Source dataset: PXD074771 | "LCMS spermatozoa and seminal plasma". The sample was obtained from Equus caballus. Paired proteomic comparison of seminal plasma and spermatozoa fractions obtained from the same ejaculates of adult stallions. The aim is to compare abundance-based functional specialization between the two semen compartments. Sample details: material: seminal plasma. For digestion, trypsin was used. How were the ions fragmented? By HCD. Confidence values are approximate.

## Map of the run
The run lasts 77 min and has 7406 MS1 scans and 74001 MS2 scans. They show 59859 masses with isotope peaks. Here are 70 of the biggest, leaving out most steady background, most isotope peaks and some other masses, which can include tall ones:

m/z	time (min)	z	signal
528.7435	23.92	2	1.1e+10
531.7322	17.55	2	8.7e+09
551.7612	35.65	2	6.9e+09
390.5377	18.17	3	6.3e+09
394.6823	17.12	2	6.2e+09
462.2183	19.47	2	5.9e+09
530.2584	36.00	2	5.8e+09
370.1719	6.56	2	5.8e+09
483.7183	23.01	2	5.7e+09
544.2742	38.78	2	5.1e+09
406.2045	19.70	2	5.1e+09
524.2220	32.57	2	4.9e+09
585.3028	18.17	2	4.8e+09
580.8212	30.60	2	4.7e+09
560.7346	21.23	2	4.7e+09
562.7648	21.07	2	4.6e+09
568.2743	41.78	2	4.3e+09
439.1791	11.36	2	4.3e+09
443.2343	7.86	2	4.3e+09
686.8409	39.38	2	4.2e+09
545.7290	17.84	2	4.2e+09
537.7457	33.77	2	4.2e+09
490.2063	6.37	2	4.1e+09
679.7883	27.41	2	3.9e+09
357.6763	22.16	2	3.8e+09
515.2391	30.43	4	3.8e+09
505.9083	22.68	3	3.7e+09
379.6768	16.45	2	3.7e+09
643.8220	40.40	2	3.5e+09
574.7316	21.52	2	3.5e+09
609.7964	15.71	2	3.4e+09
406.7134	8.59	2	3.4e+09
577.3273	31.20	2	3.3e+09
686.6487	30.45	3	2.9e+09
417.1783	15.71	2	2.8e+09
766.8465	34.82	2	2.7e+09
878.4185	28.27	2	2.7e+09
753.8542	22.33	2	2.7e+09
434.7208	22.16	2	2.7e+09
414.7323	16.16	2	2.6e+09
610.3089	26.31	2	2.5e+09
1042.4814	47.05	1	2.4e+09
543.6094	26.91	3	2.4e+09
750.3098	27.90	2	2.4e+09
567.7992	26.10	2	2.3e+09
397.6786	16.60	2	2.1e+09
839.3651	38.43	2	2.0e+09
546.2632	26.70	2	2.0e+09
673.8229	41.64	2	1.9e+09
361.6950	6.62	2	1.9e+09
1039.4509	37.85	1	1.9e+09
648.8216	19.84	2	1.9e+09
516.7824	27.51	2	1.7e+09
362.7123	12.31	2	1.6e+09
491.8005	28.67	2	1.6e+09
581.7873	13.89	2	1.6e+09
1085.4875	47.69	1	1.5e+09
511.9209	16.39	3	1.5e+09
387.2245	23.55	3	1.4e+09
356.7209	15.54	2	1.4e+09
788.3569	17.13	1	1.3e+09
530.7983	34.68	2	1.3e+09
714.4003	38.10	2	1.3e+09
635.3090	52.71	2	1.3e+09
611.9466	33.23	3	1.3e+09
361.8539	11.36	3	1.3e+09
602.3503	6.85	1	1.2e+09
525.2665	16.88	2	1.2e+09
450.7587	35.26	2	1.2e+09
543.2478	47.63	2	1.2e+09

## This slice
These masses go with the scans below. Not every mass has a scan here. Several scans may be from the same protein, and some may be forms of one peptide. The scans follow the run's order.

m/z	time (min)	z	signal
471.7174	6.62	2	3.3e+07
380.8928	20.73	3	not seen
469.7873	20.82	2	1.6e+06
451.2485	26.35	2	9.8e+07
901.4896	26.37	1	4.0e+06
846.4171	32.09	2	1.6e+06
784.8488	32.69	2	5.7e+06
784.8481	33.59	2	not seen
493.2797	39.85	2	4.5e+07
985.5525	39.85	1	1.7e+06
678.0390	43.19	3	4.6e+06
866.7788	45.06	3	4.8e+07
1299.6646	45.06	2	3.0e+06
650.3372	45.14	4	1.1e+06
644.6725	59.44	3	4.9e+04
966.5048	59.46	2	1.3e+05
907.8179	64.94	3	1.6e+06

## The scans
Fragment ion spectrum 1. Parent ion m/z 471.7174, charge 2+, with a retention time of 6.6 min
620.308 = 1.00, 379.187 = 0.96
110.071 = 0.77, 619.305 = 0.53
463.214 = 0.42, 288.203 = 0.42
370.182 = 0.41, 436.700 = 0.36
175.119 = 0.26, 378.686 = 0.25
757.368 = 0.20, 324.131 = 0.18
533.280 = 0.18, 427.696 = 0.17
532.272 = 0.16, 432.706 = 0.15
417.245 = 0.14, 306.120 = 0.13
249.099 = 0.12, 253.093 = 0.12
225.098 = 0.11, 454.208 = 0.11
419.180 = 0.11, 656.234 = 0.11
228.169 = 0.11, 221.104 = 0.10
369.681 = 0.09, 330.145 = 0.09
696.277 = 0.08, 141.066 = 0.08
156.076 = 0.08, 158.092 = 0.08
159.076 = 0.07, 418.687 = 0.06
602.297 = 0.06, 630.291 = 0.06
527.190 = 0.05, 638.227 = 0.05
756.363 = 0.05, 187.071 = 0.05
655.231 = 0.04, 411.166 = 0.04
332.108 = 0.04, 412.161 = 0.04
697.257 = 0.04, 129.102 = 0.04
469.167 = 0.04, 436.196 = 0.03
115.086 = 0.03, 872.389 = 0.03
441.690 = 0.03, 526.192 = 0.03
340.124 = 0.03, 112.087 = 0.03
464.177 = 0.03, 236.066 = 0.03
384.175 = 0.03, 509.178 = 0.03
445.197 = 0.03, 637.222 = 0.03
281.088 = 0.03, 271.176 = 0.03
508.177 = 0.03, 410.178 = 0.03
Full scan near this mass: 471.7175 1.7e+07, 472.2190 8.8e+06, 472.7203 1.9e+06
Shortlist: {"ADHSDEIR": "99%"}
Fragment matches:
- 175.119: y1
- 288.203: y2
- 417.245: y3
- 532.272: y4
- 619.305: y5
- 756.363: y6
- 378.686: y6^2
- 436.196: y7^2
- 187.071: b2
- 324.131: b3
- 411.166: b4
- 526.192: b5
- 655.231: b6
- 158.092: y1-17
- 271.176: y2-17
- 369.681: y6-18^2
- 306.120: b3-18
- 508.177: b5-18
- 637.222: b6-18
- 159.076: a2
- 332.108: internal SDE
- 340.124: internal DHS
- 469.167: internal HSDE
- 110.071: imm H
- 112.087: imm R-17

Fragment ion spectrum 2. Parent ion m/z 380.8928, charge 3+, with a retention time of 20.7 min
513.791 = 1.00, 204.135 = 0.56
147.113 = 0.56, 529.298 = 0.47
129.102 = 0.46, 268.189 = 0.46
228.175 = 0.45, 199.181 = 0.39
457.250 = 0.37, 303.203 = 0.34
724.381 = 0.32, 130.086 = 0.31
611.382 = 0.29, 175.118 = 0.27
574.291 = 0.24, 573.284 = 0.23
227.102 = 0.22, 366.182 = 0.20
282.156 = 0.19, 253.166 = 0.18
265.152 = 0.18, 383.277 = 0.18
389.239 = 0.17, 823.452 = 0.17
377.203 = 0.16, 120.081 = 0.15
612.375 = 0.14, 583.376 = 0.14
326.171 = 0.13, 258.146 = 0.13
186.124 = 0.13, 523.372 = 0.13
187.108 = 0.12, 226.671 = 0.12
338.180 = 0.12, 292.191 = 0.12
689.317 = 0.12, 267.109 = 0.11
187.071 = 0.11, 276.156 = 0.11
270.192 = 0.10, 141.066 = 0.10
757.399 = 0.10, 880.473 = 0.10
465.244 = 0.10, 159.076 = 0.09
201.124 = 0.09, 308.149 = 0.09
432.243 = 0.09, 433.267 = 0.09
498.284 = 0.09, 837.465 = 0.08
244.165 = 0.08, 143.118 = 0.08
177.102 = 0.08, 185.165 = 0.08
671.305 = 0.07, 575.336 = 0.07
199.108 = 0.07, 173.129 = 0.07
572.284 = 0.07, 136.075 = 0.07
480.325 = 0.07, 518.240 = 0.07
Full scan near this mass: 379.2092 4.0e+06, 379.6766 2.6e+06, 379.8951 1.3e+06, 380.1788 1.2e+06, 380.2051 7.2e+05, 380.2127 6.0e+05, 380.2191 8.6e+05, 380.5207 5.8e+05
Shortlist: {"IIRPMPEVGK selected as M+1": "99%"}
Fragment matches:
- 147.113: y1
- 204.135: y2
- 303.203: y3
- 432.243: y4
- 529.298: y5
- 265.152: y5^2
- 757.399: y7
- 457.250: y8^2
- 513.791: y9^2
- 383.277: b3
- 480.325: b4
- 837.465: b7
- 129.102: y1-18
- 130.086: y1-17
- 186.124: y2-18
- 187.108: y2-17
- 199.181: a2
- 326.171: internal PEV
- 498.284: internal IRPM

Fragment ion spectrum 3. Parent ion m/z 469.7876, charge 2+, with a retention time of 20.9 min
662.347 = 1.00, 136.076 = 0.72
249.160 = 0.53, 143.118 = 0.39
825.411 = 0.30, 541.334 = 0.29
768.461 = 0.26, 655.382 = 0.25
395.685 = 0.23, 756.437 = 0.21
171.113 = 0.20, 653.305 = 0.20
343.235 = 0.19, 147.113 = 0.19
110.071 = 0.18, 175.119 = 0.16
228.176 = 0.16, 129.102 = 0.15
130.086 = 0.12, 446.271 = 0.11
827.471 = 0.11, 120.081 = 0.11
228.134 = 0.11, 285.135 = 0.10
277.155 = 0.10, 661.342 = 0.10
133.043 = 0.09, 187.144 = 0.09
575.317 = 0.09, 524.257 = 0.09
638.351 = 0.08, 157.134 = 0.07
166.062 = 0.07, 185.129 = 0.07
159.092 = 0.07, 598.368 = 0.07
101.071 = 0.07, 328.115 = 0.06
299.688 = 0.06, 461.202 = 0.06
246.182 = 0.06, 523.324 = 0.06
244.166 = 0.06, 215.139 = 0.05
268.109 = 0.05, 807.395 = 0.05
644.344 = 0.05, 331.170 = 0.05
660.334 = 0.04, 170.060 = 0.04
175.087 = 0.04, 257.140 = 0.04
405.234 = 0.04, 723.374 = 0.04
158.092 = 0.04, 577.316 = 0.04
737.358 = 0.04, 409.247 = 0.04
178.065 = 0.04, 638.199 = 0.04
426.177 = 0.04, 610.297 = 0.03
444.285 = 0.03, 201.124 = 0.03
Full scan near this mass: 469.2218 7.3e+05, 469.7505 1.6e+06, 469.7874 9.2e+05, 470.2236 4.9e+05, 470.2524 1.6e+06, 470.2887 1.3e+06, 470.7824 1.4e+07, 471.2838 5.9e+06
Shortlist: {"AVLNPTPVK": "99%"}
Fragment matches:
- 147.113: y1
- 246.182: y2
- 343.235: y3
- 444.285: y4
- 541.334: y5
- 655.382: y6
- 768.461: y7
- 171.113: b2
- 129.102: y1-18
- 130.086: y1-17
- 523.324: y5-18
- 638.351: y6-17
- 143.118: a2
Probable second peptide in the scan: LYSESLAR (2+, m/z 469.75): y1 175.119, b2 277.155, y4 446.271, y5 575.317, y6 662.347, y7 825.411

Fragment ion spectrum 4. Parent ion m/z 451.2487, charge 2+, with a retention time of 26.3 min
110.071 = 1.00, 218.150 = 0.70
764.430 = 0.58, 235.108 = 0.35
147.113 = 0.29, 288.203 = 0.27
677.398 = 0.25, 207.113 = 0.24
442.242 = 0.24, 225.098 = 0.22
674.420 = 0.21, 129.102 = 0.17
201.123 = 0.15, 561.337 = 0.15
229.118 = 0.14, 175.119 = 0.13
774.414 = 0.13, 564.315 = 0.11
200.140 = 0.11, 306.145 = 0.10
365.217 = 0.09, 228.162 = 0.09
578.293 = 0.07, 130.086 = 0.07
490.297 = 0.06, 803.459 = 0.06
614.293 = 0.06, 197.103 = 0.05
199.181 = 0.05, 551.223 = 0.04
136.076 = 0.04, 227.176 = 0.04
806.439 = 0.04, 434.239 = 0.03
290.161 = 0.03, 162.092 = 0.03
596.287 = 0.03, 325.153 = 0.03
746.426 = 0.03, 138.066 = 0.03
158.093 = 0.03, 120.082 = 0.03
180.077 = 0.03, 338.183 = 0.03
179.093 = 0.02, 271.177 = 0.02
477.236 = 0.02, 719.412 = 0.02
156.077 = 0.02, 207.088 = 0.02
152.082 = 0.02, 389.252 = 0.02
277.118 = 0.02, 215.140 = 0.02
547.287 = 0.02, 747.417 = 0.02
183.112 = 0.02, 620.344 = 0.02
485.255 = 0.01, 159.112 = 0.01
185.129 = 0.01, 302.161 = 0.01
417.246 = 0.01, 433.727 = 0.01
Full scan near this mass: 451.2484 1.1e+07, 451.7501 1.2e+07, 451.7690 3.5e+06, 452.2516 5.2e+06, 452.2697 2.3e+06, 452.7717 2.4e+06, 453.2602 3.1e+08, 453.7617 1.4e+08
Shortlist: {"HSLFEIR": "99%"}
Fragment matches:
- 175.119: y1
- 288.203: y2
- 417.246: y3
- 564.315: y4
- 677.398: y5
- 764.430: y6
- 225.098: b2
- 338.183: b3
- 485.255: b4
- 614.293: b5
- 158.093: y1-17
- 271.177: y2-17
- 547.287: y4-17
- 746.426: y6-18
- 207.088: b2-18
- 596.287: b5-18
- 197.103: a2
- 442.242: p-18^2
- 183.112: internal SL-18
- 201.123: internal SL
- 277.118: internal FE
- 477.236: internal SLFE
- 110.071: imm H
- 120.082: imm F

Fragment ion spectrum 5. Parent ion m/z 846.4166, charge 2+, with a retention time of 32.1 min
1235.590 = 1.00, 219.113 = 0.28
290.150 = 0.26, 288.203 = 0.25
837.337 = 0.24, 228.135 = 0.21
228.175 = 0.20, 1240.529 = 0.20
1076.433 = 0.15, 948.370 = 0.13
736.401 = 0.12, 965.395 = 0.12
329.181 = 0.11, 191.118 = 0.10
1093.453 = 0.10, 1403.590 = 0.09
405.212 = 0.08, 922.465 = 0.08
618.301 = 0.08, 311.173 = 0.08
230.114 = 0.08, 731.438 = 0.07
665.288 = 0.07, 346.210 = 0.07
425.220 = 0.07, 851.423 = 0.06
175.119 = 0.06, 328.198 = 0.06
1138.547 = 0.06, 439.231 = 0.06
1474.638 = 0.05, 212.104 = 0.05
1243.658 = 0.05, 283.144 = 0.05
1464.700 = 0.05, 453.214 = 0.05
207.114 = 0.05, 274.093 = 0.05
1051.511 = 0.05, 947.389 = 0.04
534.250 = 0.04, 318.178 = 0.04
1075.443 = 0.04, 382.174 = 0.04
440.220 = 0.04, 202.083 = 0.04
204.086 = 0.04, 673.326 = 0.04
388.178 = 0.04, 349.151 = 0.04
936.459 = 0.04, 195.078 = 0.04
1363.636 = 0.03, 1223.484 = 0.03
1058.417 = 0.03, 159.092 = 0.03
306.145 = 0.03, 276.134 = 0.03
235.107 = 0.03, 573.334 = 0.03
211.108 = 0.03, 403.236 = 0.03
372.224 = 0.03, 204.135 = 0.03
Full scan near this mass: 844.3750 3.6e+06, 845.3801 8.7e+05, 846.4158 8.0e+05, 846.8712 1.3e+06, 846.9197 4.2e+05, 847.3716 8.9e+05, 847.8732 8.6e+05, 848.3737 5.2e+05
Shortlist: {"LNTQPSEADYAVDIR": "99%"}
Fragment matches:
- 175.119: y1
- 288.203: y2
- 403.236: y3
- 573.334: y5
- 736.401: y6
- 851.423: y7
- 922.465: y8
- 1051.511: y9
- 1138.547: y10
- 1235.590: y11
- 618.301: y11^2
- 1363.636: y12
- 1464.700: y13
- 228.135: b2
- 329.181: b3
- 673.326: y12-18^2
- 211.108: b2-17
- 311.173: b3-18
- 439.231: b4-18
- 440.220: b4-17
- 207.114: internal YA-28
- 212.104: internal TQ-18
- 230.114: internal TQ
- 235.107: internal YA
Probable second peptide in the scan: FAAYFQQGDMESNGK (2+, m/z 846.87): y2 204.135, b2 219.113, b3 290.150, y3 318.178, y4 405.212, b4 453.214, y5 534.250, y8 837.337, y9 965.395, y10 1093.453, y11 1240.529, y12 1403.590, y13 1474.638

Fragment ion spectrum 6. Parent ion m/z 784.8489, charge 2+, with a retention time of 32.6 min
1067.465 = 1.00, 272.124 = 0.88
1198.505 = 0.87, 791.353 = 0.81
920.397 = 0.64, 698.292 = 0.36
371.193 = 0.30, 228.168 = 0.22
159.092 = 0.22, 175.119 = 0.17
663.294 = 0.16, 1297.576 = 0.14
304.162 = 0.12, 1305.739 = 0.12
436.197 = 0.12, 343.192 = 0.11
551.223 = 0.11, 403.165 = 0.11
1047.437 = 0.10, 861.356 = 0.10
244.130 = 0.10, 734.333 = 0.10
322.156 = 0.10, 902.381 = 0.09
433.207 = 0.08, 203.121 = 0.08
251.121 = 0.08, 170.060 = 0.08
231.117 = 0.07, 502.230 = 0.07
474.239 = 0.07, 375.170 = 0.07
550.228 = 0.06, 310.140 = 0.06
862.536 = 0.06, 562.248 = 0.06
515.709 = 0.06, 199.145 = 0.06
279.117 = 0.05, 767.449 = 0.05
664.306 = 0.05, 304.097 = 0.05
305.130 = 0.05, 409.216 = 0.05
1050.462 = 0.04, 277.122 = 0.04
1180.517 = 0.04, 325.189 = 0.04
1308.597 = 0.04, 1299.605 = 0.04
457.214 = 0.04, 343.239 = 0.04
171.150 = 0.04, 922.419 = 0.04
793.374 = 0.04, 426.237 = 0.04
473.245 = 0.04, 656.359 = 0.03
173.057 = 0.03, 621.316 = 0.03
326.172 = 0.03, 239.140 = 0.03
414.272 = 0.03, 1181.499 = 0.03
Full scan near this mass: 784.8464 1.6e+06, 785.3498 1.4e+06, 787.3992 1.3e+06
Shortlist: {"GDVVMFEGATEEER": "99%"}
Fragment matches:
- 175.119: y1
- 304.162: y2
- 433.207: y3
- 562.248: y4
- 663.294: y5
- 734.333: y6
- 791.353: y7
- 920.397: y8
- 1067.465: y9
- 1198.505: y10
- 1297.576: y11
- 173.057: b2
- 272.124: b3
- 371.193: b4
- 502.230: b5
- 902.381: y8-18
- 244.130: a3
- 474.239: a5
- 171.150: internal VV-28
- 199.145: internal VV
- 203.121: internal VM-28
- 231.117: internal VM
- 251.121: internal MF-28
- 279.117: internal MF

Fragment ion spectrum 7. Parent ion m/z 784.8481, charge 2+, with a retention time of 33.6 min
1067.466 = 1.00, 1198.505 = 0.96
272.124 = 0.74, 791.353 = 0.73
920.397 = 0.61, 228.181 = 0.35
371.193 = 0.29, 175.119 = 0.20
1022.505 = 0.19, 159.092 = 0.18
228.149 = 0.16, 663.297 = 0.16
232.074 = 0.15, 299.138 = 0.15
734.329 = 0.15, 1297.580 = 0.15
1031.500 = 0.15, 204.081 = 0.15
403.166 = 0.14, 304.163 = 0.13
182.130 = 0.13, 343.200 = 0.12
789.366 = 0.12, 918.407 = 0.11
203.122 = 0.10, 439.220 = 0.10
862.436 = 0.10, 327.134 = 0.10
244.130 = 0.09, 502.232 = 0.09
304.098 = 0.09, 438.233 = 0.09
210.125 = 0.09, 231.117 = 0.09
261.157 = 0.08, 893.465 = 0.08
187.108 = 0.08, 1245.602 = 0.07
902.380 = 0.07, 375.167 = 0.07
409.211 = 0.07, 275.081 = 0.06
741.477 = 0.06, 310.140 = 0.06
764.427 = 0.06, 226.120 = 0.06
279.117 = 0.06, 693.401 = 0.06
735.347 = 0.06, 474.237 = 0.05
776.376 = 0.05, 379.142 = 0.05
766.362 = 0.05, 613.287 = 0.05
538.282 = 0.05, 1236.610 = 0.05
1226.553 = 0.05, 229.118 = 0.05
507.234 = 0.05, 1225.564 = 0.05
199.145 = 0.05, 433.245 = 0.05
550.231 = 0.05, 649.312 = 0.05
Same precursor as scan 6. The peaks in common include that scan's y2, y5, y6, y7, y8, y9, y10 and y11.
Shortlist: {"GDVVMFEGATEEER": "99%"}
Fragment matches:
- 175.119: y1
- 304.163: y2
- 663.297: y5
- 734.329: y6
- 791.353: y7
- 920.397: y8
- 1067.466: y9
- 1198.505: y10
- 1297.580: y11
- 272.124: b3
- 371.193: b4
- 502.232: b5
- 902.380: y8-18
- 244.130: a3
- 343.200: a4
- 474.237: a5
- 199.145: internal VV
- 203.122: internal VM-28
- 231.117: internal VM
- 279.117: internal MF

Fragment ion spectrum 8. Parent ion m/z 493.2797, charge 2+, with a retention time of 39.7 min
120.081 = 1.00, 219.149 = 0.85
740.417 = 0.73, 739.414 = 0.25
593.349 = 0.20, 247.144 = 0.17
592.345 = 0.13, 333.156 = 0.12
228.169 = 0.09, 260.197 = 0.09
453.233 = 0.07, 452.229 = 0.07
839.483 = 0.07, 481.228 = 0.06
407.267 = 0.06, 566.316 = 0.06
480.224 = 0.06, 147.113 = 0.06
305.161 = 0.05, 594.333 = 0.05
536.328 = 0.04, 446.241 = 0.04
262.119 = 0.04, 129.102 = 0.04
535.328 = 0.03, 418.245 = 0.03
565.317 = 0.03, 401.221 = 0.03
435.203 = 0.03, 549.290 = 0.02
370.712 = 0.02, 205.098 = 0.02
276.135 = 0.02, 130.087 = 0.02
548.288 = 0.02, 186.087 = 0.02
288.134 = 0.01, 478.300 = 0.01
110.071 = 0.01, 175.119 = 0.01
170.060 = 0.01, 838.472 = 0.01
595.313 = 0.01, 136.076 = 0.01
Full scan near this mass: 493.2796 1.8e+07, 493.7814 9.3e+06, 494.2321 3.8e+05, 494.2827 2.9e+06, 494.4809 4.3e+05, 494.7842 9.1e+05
Shortlist: {"FVFGGAFLK": "99%"}
Fragment matches:
- 147.113: y1
- 260.197: y2
- 407.267: y3
- 478.300: y4
- 535.328: y5
- 592.345: y6
- 739.414: y7
- 247.144: b2
- 129.102: y1-18
- 130.087: y1-17
- 219.149: a2
- 186.087: internal GGA
- 205.098: internal FG
- 262.119: internal FGG
- 276.135: internal GAF
- 333.156: internal FGGA
- 120.081: imm F

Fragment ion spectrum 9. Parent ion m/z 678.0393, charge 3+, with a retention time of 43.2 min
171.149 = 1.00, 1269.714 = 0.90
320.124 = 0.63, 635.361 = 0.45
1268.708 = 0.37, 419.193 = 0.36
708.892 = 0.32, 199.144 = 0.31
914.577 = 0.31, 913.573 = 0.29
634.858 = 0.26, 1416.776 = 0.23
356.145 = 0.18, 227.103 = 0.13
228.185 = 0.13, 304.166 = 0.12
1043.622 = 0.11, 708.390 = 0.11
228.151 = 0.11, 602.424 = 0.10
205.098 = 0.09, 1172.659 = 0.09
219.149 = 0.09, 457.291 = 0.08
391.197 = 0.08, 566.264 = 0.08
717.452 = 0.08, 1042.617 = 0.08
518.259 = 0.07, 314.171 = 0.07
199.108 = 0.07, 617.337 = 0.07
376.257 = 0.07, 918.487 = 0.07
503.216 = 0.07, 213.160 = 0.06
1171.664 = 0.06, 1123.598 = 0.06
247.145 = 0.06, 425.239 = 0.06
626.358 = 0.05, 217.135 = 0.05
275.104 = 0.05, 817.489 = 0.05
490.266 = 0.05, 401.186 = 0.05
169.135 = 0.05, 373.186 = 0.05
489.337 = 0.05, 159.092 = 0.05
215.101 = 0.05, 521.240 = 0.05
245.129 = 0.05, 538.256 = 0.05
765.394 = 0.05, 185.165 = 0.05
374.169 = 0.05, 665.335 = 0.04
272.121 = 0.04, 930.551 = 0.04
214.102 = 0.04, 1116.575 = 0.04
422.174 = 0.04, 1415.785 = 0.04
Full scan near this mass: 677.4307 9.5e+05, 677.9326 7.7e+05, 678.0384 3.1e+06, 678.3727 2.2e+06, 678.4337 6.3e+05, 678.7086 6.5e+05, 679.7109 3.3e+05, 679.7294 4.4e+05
Shortlist: {"VVDGFVFPEEPVDLLTKK": "99%"}
Fragment matches:
- 376.257: y3
- 489.337: y4
- 602.424: y5
- 717.452: y6
- 913.573: y8
- 457.291: y8^2
- 1042.617: y9
- 1171.664: y10
- 1268.708: y11
- 634.858: y11^2
- 1415.785: y12
- 708.390: y12^2
- 199.144: b2
- 314.171: b3
- 518.259: b5
- 617.337: b6
- 171.149: a2
- 490.266: a5
- 304.166: internal GFV
- 320.124: internal DGF
- 356.145: internal PEE
- 374.169: internal FPE
- 419.193: internal VDGF
- 425.239: internal PVDL
- 503.216: internal FPEE
- 914.577: y8 isotope
- 1172.659: y10 isotope

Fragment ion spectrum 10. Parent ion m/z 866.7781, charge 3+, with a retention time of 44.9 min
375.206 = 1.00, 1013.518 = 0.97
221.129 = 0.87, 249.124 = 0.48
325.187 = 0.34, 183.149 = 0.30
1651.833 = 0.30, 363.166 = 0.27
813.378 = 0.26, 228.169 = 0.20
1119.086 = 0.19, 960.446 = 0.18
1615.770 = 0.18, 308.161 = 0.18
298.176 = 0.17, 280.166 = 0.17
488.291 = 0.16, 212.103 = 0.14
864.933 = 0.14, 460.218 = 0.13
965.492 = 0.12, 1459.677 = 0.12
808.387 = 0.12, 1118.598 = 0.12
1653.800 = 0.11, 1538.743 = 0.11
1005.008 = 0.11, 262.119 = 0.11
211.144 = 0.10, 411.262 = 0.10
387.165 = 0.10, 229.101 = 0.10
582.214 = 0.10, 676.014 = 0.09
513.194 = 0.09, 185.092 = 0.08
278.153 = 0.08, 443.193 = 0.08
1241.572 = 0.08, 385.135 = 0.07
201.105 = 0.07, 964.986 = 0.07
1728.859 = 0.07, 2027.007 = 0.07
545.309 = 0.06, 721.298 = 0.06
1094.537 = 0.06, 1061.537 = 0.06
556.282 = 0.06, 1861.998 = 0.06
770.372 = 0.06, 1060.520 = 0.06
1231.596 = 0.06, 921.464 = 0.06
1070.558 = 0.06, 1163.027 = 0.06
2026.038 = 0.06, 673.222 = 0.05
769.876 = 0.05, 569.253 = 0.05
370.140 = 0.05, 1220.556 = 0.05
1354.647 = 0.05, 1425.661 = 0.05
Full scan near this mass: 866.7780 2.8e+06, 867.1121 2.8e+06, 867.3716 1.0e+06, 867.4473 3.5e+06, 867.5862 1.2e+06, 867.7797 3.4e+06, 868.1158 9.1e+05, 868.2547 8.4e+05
Shortlist: {"TFNPIPSIIGVNNHEC(+57.02)GFLLPMK": "99%"}
Fragment matches:
- 278.153: y2
- 375.206: y3
- 488.291: y4
- 965.492: y8
- 1094.537: y9
- 1231.596: y10
- 1459.677: y12
- 1615.770: y14
- 808.387: y14^2
- 1728.859: y15
- 864.933: y15^2
- 921.464: y16^2
- 964.986: y17^2
- 2026.038: y18
- 1013.518: y18^2
- 1118.598: y20^2
- 249.124: b2
- 363.166: b3
- 460.218: b4
- 1005.008: y18-17^2
- 1061.537: y19-17^2
- 443.193: b4-17
- 556.282: b5-17
- 221.129: a2
- 183.149: internal PI-28
- 185.092: internal PS
- 201.105: internal PM-28
- 211.144: internal PI
- 212.103: internal NP
- 229.101: internal PM
- 262.119: internal FN
- 280.166: internal IPS-18
- 298.176: internal IPS
- 325.187: internal NPI
- 411.262: internal IPSI

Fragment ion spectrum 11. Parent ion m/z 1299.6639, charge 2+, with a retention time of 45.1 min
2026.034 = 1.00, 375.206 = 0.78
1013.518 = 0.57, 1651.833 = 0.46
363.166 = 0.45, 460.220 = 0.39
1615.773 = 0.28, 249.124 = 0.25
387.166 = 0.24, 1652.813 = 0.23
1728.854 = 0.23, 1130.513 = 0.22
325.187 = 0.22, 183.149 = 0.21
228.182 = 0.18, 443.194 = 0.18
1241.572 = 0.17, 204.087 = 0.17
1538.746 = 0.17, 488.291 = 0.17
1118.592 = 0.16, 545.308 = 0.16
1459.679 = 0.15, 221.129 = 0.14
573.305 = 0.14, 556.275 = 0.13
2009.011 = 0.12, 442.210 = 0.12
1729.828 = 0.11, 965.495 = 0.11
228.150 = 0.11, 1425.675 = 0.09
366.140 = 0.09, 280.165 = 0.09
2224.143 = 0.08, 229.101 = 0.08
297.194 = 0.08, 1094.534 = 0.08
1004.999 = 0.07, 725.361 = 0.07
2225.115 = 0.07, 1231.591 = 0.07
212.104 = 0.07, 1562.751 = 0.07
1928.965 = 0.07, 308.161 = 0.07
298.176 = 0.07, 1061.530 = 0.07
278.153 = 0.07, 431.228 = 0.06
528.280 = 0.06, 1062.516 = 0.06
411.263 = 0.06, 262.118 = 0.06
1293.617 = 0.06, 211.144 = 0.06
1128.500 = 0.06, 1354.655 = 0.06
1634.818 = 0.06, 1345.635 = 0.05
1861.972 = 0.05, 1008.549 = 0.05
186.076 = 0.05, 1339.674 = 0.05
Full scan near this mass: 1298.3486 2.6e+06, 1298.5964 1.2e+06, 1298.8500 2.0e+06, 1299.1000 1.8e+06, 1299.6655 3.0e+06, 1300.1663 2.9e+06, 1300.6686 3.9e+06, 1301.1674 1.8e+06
The same neutral mass as scan 10, in a different charge state and at about the same time. Recurring here: that scan's y9, y10, y12, y14, y15, y18, y18^2 and y20^2.
Shortlist: {"TFNPIPSIIGVNNHEC(+57.02)GFLLPMK": "99%"}
Fragment matches:
- 278.153: y2
- 375.206: y3
- 488.291: y4
- 965.495: y8
- 1094.534: y9
- 1231.591: y10
- 1345.635: y11
- 1459.679: y12
- 1615.773: y14
- 1728.854: y15
- 1928.965: y17
- 2026.034: y18
- 1013.518: y18^2
- 1118.592: y20^2
- 249.124: b2
- 363.166: b3
- 460.220: b4
- 573.305: b5
- 2224.143: b20
- 2009.011: y18-17
- 1004.999: y18-17^2
- 442.210: b4-18
- 443.194: b4-17
- 556.275: b5-17
- 221.129: a2
- 545.308: a5
- 183.149: internal PI-28
- 211.144: internal PI
- 212.104: internal NP
- 229.101: internal PM
- 262.118: internal FN
- 280.165: internal IPS-18
- 298.176: internal IPS
- 325.187: internal NPI
- 411.263: internal IPSI

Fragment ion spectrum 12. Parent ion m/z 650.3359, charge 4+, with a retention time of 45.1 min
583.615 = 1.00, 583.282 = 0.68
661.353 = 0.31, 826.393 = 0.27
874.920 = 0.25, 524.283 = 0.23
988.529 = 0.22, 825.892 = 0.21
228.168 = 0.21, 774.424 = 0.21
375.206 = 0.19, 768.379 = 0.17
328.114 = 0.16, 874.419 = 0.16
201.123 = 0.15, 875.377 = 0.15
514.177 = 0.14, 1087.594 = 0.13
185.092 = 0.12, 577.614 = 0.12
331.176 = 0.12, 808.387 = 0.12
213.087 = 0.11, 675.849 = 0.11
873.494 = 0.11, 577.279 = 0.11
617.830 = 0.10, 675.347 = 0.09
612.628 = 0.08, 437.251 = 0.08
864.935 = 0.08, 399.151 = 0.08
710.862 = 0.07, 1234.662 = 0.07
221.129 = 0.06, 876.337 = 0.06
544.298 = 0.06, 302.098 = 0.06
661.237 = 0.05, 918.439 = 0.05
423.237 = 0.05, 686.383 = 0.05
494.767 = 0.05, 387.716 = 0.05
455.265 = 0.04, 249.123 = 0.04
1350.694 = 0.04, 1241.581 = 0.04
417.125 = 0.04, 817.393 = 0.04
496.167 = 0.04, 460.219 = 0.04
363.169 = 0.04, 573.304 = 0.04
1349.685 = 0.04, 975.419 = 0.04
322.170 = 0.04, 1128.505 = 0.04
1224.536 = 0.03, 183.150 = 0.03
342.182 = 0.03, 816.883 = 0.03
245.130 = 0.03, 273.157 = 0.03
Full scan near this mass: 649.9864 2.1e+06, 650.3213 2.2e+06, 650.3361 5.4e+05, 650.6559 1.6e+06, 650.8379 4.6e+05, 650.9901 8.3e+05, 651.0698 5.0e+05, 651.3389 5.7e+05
Same neutral mass as scan 11, in a different charge state and at about the same time. Recurring here: that scan's b2, b3, b4, b5 and y3.
Shortlist: {"TFNPIPSIIGVNNHEC(+57.02)GFLLPMK": "90%"}
Fragment matches:
- 375.206: y3
- 808.387: y14^2
- 864.935: y15^2
- 249.123: b2
- 363.169: b3
- 460.219: b4
- 573.304: b5
- 1350.694: b13-17
- 221.129: a2

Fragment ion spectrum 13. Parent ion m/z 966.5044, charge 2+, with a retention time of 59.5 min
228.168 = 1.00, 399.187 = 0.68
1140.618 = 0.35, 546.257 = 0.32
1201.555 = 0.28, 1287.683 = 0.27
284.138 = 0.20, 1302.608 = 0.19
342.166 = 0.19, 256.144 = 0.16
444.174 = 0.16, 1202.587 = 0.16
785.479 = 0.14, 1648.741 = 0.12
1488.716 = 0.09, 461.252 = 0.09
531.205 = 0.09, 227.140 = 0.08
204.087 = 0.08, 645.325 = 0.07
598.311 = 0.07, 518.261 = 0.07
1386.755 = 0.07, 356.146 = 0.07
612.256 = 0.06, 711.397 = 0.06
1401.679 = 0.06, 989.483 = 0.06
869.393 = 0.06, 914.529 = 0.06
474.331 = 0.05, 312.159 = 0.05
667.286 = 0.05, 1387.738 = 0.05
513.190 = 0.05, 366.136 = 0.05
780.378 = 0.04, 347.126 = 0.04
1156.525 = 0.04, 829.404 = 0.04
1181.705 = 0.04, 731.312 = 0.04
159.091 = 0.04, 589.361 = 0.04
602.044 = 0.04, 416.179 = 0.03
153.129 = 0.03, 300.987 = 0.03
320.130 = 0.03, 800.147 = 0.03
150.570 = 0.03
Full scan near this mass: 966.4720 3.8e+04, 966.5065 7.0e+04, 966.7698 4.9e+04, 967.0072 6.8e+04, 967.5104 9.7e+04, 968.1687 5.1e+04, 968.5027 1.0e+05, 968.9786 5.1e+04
Shortlist: {"(+27.99)-VVDGFVFPEEPVDLLTK": "90%"}
Fragment matches:
- 474.331: y4
- 589.361: y5
- 785.479: y7
- 914.529: y8
- 1140.618: y10
- 1287.683: y11
- 1386.755: y12
- 227.140: b2
- 342.166: b3
- 399.187: b4
- 546.257: b5
- 645.325: b6
- 518.261: a5
- 356.146: internal PEE

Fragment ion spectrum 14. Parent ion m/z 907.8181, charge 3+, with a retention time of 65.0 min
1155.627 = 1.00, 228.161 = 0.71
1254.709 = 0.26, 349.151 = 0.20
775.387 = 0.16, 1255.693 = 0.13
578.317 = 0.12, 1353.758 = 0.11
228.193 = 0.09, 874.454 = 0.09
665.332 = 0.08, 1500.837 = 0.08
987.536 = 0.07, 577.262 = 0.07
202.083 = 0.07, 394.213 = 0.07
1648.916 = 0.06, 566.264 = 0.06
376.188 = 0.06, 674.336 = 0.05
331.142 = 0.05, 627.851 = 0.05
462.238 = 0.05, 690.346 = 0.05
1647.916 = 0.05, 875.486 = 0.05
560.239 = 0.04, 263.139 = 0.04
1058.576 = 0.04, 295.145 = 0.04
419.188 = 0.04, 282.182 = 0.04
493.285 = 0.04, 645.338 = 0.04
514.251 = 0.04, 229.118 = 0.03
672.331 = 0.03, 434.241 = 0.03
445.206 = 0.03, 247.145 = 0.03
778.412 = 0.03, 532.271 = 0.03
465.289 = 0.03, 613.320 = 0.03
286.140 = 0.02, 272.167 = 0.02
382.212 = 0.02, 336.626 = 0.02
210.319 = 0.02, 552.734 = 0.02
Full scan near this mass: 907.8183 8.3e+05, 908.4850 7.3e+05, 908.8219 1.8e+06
Shortlist: {"NSFLDLLGDVFFVVPALVTAQYHR": "99%"}
Fragment matches:
- 674.336: y5
- 775.387: y6
- 874.454: y7
- 987.536: y8
- 1058.576: y9
- 1155.627: y10
- 578.317: y10^2
- 627.851: y11^2
- 1353.758: y12
- 1500.837: y13
- 1647.916: y14
- 202.083: b2
- 349.151: b3
- 462.238: b4
- 577.262: b5
- 690.346: b6
- 331.142: b3-18
- 445.206: b4-17
- 560.239: b5-17
- 672.331: b6-18
- 434.241: a4
- 229.118: internal LD
- 247.145: internal VF
- 282.182: internal PAL
- 286.140: internal LGD
- 295.145: internal FF
- 376.188: internal FLD
- 394.213: internal VFF
- 493.285: internal VFFV
- 1648.916: y14 isotope

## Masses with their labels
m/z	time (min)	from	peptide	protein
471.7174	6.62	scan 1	ADHSDEIR	CES5A
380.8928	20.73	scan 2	IIRPMPEVGK selected as M+1	B4GALT4
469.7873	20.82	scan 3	AVLNPTPVK	RHOG
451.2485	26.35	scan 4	HSLFEIR	CES5A
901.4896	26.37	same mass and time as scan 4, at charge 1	HSLFEIR	CES5A
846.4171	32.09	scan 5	LNTQPSEADYAVDIR	UGGT1
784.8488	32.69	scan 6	GDVVMFEGATEEER	CES5A
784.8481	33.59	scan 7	GDVVMFEGATEEER	CES5A
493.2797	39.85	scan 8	FVFGGAFLK	CES5A
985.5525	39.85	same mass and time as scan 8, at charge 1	FVFGGAFLK	CES5A
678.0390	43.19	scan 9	VVDGFVFPEEPVDLLTKK	CES5A
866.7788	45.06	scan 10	TFNPIPSIIGVNNHEC(+57.02)GFLLPMK	CES5A
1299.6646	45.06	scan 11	TFNPIPSIIGVNNHEC(+57.02)GFLLPMK	CES5A
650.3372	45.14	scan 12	TFNPIPSIIGVNNHEC(+57.02)GFLLPMK	CES5A
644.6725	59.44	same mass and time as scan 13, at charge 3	(+27.99)-VVDGFVFPEEPVDLLTK	CES5A
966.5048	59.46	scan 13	(+27.99)-VVDGFVFPEEPVDLLTK	CES5A
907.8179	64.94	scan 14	NSFLDLLGDVFFVVPALVTAQYHR	CES5A

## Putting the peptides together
- Scans 1, 4, 6, 7, 8, 9, 10, 11, 12, 13 and 14: 8 peptides of Carboxylic ester hydrolase (CES5A, F7C7A8). These scans cover residues 313-353, 394-424 and 452-482 of its 575 residues.